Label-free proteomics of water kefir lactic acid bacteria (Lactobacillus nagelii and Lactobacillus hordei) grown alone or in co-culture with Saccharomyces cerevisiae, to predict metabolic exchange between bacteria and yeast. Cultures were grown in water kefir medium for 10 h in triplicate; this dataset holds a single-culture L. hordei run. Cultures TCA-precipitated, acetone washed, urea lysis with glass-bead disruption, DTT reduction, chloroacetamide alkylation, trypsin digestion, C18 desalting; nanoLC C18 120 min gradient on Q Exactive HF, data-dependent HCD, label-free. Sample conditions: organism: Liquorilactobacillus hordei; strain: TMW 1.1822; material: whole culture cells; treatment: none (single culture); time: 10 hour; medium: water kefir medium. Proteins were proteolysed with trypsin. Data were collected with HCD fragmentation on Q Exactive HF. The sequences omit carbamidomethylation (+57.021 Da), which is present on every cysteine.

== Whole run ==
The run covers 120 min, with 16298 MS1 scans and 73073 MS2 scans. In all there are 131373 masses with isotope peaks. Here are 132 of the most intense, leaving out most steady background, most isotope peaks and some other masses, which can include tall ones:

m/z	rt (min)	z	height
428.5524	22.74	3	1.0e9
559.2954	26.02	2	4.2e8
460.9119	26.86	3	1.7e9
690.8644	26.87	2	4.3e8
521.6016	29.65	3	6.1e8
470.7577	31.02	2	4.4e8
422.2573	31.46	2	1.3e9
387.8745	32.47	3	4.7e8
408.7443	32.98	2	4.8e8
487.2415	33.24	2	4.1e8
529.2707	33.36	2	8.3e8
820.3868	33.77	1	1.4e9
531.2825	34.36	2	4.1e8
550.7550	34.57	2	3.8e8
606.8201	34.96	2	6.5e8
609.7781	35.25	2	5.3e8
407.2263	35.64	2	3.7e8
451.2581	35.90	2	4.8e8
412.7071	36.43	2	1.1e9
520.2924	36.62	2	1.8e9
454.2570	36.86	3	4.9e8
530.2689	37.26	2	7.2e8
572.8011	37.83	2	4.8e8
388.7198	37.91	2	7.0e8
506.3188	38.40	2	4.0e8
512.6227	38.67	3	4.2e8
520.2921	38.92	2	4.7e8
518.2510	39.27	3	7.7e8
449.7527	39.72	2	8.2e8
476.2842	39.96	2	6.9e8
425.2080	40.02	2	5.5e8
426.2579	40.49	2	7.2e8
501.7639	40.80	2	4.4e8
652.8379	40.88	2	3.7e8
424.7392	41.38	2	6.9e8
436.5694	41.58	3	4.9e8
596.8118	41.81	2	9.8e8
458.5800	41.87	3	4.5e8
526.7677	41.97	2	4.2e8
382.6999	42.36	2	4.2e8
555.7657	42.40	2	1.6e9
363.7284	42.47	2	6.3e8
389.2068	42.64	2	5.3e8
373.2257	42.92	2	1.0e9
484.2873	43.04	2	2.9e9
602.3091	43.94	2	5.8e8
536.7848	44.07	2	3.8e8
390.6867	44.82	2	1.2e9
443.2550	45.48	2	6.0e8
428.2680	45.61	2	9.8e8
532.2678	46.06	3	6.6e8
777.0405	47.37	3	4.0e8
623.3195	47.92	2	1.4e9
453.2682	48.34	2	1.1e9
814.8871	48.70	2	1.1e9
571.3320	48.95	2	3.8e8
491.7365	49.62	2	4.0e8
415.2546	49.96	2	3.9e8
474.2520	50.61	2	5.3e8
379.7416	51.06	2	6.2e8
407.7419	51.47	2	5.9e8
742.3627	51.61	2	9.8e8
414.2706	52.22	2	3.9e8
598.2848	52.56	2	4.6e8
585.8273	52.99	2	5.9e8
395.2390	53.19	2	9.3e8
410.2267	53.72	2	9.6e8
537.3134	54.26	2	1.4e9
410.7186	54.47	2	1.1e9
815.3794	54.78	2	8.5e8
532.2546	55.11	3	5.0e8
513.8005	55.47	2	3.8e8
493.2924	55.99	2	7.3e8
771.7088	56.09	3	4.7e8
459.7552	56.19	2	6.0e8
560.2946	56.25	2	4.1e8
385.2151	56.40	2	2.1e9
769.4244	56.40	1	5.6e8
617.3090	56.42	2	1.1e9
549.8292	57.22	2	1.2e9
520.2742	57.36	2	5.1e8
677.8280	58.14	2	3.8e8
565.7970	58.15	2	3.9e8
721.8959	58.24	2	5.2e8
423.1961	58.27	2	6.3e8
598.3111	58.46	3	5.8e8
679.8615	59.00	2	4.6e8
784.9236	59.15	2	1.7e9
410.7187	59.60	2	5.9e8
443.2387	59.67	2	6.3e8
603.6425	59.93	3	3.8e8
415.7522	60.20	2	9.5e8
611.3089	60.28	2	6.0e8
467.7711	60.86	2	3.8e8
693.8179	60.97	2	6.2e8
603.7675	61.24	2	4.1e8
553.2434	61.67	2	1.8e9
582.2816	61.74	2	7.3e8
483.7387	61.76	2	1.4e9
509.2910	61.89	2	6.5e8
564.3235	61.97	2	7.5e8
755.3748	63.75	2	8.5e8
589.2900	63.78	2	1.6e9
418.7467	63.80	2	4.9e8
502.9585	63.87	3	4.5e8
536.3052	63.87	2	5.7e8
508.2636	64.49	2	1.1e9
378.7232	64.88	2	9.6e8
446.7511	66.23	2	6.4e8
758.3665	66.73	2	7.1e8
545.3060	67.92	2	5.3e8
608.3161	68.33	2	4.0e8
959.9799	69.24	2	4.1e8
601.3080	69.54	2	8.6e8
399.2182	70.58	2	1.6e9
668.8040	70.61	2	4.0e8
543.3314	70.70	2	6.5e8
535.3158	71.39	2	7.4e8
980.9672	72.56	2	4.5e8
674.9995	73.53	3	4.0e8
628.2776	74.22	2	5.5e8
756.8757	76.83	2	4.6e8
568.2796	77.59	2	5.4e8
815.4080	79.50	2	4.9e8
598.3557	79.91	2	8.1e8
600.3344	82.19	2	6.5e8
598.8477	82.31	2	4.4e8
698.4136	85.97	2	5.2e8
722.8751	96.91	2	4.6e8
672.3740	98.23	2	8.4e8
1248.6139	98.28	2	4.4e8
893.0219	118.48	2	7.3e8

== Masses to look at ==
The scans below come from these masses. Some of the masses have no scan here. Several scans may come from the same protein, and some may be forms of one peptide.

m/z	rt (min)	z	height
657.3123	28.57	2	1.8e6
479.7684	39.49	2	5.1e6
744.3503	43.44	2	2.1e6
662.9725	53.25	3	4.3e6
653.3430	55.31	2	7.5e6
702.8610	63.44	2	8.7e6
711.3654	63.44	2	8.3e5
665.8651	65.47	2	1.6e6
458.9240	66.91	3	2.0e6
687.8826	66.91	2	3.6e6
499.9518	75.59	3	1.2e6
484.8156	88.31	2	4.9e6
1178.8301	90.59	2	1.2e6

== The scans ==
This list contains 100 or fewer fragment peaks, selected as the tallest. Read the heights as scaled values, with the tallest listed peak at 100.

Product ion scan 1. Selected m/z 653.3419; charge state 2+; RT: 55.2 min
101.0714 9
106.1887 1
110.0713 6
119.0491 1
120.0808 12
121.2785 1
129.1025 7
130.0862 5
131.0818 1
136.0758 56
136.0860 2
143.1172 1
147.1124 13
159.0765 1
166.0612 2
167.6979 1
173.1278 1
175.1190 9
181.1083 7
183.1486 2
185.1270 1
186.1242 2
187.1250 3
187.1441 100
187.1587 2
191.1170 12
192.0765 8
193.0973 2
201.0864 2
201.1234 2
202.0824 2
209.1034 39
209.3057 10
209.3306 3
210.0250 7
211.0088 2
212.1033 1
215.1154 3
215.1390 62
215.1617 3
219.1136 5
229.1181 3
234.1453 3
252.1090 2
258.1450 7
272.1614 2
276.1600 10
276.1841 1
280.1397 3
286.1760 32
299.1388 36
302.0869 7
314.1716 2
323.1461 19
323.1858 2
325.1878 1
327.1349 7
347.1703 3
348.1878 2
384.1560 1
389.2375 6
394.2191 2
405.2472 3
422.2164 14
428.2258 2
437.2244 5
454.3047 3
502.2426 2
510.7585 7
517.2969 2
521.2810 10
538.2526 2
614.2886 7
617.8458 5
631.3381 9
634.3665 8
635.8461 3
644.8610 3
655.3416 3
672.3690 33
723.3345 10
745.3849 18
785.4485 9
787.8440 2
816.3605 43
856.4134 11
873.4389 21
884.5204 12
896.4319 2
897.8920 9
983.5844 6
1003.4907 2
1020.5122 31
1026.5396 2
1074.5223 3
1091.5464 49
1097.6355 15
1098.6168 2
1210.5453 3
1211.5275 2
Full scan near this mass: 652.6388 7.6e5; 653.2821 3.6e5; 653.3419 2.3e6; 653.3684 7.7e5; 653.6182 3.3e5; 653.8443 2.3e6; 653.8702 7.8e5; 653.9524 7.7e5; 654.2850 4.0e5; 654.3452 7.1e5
Sequences that fit: {"TLAFQNNQIEK": "almost certain"}
Fragment assignments:
| m/z | ion |
|---|---|
| 101.0714 | imm. Q |
| 120.0808 | imm. F |
| 129.1025 | y1-H2O |
| 130.0862 | y1-NH3 |
| 147.1124 | y1 |
| 185.1270 | internal-LA |
| 187.1441 | a2 |
| 191.1170 | internal-AF-CO |
| 215.1390 | b2 |
| 219.1136 | internal-AF |
| 258.1450 | y2-H2O |
| 286.1760 | b3 |
| 347.1703 | internal-AFQ |
| 389.2375 | y3 |
| 437.2244 | y7++ |
| 502.2426 | y8-NH3++ |
| 510.7585 | y8++ |
| 517.2969 | y4 |
| 631.3381 | y5 |
| 745.3849 | y6 |
| 856.4134 | y7-NH3 |
| 873.4389 | y7 |
| 1003.4907 | y8-NH3 |
| 1020.5122 | y8 |
| 1074.5223 | y9-NH3 |
| 1091.5464 | y9 |
Probable second peptide in the scan: AHNVVIPNLNSK (2+), giving b2 209.1034, y2 234.1453, b3 323.1461, y3 348.1878, b4 422.2164, b5 521.2810, b6 634.3665, y6 672.3690, y7 785.4485, y8 884.5204, y9 983.5844, y10 1097.6355

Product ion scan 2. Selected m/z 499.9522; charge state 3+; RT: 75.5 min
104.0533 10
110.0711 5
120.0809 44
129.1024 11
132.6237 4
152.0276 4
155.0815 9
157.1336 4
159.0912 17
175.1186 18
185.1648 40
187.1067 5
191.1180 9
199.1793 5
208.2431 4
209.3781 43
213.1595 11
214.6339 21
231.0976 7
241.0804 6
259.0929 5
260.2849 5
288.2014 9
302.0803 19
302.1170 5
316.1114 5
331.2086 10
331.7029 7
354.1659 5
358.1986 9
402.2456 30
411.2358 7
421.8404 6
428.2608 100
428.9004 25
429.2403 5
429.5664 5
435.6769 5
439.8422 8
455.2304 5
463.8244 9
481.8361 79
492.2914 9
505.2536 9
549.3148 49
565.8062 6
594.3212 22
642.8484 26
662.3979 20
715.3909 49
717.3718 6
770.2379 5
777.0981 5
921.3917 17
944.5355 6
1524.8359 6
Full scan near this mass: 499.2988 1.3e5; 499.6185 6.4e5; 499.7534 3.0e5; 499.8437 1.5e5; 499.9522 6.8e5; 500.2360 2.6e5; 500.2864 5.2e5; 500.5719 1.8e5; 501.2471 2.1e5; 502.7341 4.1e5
Sequences that fit: unknown

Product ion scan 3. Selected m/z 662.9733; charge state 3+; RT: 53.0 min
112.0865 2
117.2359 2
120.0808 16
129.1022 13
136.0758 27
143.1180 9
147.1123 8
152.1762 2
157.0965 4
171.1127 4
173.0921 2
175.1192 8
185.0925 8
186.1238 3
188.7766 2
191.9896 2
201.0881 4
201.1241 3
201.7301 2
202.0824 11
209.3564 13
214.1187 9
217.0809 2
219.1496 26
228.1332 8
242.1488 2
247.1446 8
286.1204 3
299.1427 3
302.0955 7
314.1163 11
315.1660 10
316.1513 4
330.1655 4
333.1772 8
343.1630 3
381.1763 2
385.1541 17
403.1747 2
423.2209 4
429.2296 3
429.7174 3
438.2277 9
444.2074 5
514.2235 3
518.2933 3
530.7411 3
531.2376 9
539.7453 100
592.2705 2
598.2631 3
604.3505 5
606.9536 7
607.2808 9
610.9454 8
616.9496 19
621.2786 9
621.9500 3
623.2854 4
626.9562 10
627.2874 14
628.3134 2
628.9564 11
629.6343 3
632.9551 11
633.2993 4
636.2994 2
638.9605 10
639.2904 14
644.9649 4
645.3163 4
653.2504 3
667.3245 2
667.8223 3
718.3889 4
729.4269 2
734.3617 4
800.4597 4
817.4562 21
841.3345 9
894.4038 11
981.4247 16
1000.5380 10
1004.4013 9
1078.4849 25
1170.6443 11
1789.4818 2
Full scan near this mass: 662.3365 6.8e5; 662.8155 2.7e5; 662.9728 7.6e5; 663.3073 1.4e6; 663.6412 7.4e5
Sequences that fit: unidentified

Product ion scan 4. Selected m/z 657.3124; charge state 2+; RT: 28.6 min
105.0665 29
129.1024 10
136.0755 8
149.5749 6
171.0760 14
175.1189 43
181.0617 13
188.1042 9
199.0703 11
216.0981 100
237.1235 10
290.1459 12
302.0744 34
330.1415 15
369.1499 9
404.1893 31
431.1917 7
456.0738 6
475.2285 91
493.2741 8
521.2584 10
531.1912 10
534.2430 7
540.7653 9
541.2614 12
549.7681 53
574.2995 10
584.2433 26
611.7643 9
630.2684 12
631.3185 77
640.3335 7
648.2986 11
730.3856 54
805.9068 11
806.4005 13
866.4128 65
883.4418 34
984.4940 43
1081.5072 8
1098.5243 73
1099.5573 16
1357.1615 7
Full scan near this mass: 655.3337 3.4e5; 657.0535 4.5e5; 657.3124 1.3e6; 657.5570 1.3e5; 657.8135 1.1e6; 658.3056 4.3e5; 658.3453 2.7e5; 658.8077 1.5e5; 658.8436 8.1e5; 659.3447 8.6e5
Sequences that fit: unassigned

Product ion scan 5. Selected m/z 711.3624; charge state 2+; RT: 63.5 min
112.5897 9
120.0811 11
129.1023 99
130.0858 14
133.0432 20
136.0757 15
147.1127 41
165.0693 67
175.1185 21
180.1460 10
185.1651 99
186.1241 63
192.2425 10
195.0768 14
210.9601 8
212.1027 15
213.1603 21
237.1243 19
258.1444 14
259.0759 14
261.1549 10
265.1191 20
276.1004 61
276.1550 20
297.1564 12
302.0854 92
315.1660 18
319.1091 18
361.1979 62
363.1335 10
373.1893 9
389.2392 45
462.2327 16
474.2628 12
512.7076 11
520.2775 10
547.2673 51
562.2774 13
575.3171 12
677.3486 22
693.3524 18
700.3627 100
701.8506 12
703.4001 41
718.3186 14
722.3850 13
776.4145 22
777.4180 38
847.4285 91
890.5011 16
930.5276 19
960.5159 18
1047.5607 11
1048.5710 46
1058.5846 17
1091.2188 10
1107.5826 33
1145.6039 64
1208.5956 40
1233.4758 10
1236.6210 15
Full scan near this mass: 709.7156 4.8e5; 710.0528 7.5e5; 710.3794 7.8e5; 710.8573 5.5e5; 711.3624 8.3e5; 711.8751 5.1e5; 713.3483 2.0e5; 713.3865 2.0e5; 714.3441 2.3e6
Sequences that fit: {"M(ox)QSQNISNIIEK with an M+1 precursor": "almost certain"}
Fragment assignments:
| m/z | ion |
|---|---|
| 129.1023 | y1-H2O |
| 130.0858 | y1-NH3 |
| 147.1127 | y1 |
| 212.1027 | b2-CH4SO |
| 258.1444 | y2-H2O |
| 259.0759 | b2-NH3 |
| 276.1004 | b2 |
| 276.1550 | y2 |
| 297.1564 | internal-NIS-H2O |
| 315.1660 | internal-NIS |
| 363.1335 | b3 |
| 389.2392 | y3 |
| 701.8506 | prec-H2O++ |
| 703.4001 | y6 |
| 718.3186 | b6 |
| 930.5276 | y8 |
| 1058.5846 | y9 |

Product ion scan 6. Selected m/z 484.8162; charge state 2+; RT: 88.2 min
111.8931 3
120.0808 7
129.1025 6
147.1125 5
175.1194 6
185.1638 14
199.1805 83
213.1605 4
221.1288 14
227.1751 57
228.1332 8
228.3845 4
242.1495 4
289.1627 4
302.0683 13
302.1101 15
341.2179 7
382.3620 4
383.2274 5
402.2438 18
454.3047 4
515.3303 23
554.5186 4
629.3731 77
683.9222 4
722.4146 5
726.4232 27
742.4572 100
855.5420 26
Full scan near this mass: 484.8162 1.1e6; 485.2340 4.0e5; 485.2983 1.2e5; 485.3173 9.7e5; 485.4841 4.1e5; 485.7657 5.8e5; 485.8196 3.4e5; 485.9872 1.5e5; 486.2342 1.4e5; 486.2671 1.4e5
Sequences that fit: {"ILINILNR": "almost certain"}
Fragment assignments:
| m/z | ion |
|---|---|
| 175.1194 | y1 |
| 199.1805 | a2 |
| 227.1751 | b2 |
| 228.1332 | internal-IN |
| 289.1627 | y2 |
| 341.2179 | internal-LIN |
| 402.2438 | y3 |
| 454.3047 | b4 |
| 515.3303 | y4 |
| 629.3731 | y5 |
| 742.4572 | y6 |
| 855.5420 | y7 |

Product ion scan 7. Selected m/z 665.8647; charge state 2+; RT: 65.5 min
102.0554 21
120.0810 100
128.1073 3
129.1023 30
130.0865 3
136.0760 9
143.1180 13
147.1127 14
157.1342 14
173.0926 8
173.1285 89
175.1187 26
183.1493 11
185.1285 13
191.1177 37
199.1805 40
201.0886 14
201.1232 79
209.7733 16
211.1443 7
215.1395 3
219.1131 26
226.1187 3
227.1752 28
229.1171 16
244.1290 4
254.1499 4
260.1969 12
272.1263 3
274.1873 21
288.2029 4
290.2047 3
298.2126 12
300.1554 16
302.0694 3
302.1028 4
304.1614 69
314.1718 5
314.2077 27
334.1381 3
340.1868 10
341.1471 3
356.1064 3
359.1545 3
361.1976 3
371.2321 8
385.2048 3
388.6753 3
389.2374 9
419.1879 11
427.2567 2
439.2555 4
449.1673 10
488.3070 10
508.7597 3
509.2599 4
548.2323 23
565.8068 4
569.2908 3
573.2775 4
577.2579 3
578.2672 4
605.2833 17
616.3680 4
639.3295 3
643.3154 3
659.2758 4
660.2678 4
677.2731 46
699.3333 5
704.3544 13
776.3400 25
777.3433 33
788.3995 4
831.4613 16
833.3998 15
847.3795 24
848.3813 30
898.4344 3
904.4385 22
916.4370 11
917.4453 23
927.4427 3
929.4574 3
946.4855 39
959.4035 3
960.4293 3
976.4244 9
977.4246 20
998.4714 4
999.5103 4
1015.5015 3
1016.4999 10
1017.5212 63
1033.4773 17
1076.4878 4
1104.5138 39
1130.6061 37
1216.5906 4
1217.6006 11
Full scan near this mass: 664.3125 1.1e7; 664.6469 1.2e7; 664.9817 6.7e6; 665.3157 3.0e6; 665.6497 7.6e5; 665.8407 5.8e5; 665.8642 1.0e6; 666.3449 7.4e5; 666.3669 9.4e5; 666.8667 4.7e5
Sequences that fit: {"SILADSQQVEIK": "almost certain"}
Fragment assignments:
| m/z | ion |
|---|---|
| 102.0554 | imm. E |
| 129.1023 | y1-H2O |
| 130.0865 | y1-NH3 |
| 147.1127 | y1 |
| 173.1285 | a2 |
| 201.1232 | b2 |
| 260.1969 | y2 |
| 298.2126 | internal-ILA |
| 300.1554 | internal-LAD |
| 314.2077 | b3 |
| 371.2321 | y3-H2O |
| 389.2374 | y3 |
| 488.3070 | y4 |
| 509.2599 | y9++ |
| 565.8068 | y10++ |
| 569.2908 | b6-H2O |
| 616.3680 | y5 |
| 831.4613 | y7 |
| 929.4574 | y8-NH3 |
| 946.4855 | y8 |
| 999.5103 | y9-H2O |
| 1017.5212 | y9 |
| 1130.6061 | y10 |
Probable second peptide in the scan: FADDKPIEVEAVEEDER (3+), giving y1 175.1187, b2 219.1131, y2 304.1614, b3 334.1381, y3 419.1879, b4 449.1673, y4 548.2323, b5 577.2579, y5 677.2731, y6 776.3400, y7 847.3795, b8 916.4370, y8 976.4244

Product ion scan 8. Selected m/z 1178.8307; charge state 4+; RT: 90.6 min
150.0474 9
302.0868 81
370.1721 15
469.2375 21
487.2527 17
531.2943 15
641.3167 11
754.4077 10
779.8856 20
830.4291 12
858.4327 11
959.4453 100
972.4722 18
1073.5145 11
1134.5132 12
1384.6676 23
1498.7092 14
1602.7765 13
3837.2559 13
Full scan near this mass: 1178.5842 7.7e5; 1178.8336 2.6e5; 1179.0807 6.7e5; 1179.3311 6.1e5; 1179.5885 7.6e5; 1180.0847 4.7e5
Sequences that fit: not identified

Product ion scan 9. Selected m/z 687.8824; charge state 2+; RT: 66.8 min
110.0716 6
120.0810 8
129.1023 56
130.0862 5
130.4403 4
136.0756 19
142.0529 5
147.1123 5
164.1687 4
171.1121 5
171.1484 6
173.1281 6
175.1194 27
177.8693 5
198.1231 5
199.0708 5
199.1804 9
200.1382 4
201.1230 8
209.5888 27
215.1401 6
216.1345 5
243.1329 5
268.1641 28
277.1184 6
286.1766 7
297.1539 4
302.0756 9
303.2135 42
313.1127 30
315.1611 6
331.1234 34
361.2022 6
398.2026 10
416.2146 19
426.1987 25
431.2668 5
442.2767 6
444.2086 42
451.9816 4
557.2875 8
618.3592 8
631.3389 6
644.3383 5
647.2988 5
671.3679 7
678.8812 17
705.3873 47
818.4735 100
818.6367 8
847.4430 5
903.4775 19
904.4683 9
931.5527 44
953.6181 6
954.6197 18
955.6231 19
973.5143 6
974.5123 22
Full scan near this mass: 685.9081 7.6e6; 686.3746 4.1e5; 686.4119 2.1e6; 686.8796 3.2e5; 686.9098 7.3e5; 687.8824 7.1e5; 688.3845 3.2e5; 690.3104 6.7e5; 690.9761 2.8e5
Sequences that fit: {"ESNLIISSIDKR": "almost certain"}
Fragment assignments:
| m/z | ion |
|---|---|
| 173.1281 | internal-IS-CO |
| 175.1194 | y1 |
| 199.0708 | b2-H2O |
| 201.1230 | internal-IS |
| 303.2135 | y2 |
| 313.1127 | b3-H2O |
| 331.1234 | b3 |
| 416.2146 | a4 |
| 426.1987 | b4-H2O |
| 444.2086 | b4 |
| 557.2875 | b5 |
| 618.3592 | y5 |
| 678.8812 | prec-H2O++ |
| 705.3873 | y6 |
| 818.4735 | y7 |
| 931.5527 | y8 |

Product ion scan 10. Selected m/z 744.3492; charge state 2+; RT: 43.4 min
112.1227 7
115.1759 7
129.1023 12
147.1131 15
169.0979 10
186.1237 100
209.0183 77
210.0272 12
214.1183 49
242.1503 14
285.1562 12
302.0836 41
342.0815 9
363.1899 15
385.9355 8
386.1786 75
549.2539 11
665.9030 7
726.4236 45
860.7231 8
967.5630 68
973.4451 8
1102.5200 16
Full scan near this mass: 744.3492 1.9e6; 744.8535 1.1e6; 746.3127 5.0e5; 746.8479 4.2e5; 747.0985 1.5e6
Sequences that fit: {"RGGDPDELVADSEK": "more likely than not"}
Fragment assignments:
| m/z | ion |
|---|---|
| 129.1023 | y1-H2O |
| 147.1131 | y1 |
| 363.1899 | y3 |
| 386.1786 | b4 |
| 549.2539 | y5 |
| 1102.5200 | y10 |

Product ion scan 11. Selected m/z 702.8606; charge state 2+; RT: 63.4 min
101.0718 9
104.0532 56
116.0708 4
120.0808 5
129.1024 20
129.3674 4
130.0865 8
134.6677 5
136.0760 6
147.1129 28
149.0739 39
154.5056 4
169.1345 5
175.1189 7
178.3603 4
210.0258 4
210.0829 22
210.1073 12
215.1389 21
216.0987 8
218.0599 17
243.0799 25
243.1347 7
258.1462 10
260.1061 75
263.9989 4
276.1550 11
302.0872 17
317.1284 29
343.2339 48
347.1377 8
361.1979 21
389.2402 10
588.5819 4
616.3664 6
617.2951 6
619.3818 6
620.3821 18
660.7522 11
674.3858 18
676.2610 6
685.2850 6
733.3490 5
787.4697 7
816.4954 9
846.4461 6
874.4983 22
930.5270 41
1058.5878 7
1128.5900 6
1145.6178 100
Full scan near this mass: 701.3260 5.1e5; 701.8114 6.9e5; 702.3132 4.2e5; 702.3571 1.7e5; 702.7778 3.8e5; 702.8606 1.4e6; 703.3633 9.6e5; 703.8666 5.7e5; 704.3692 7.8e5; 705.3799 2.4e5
Sequences that fit: {"MQSQNISNIIEK": "almost certain"}
Fragment assignments:
| m/z | ion |
|---|---|
| 101.0718 | imm. Q |
| 104.0532 | imm. M |
| 129.1024 | y1-H2O |
| 130.0865 | y1-NH3 |
| 147.1129 | y1 |
| 215.1389 | internal-IE-CO |
| 216.0987 | internal-QS |
| 243.0799 | b2-NH3 |
| 243.1347 | internal-IE |
| 258.1462 | y2-H2O |
| 260.1061 | b2 |
| 276.1550 | y2 |
| 347.1377 | b3 |
| 389.2402 | y3 |
| 616.3664 | y5 |
| 930.5270 | y8 |
| 1058.5878 | y9 |
| 1128.5900 | y10-NH3 |
| 1145.6178 | y10 |

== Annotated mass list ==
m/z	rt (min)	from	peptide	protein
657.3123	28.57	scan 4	not assigned	-
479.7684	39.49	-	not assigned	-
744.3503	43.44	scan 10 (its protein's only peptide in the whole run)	RGGDPDELVADSEK (uncertain)	UDP-glucose 4-epimerase (A0A3Q8CYH5), if the peptide is right (rests on one peptide)
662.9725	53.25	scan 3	not assigned	-
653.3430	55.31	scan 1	TLAFQNNQIEK	Transcriptional regulator CtsR (A0A3S6QRY8)
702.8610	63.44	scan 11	MQSQNISNIIEK	Transcriptional regulator CtsR (A0A3S6QRY8)
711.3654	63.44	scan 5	M(ox)QSQNISNIIEK with an M+1 precursor	Transcriptional regulator CtsR (A0A3S6QRY8)
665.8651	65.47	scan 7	SILADSQQVEIK	Transcriptional regulator CtsR (A0A3S6QRY8)
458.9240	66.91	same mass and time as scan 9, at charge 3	ESNLIISSIDKR	Transcriptional regulator CtsR (A0A3S6QRY8)
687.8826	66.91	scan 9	ESNLIISSIDKR	Transcriptional regulator CtsR (A0A3S6QRY8)
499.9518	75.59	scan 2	not assigned	-
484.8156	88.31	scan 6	ILINILNR	Transcriptional regulator CtsR (A0A3S6QRY8)
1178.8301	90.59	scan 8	not assigned	-

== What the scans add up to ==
- Scans 1, 5, 6, 7, 9 and 11: 5 peptides of Transcriptional regulator CtsR (BSQ49_01495, A0A3S6QRY8, Liquorilactobacillus hordei). These scans cover residues 1-12, 16-27, 115-137 and 143-150 of its 155 residues.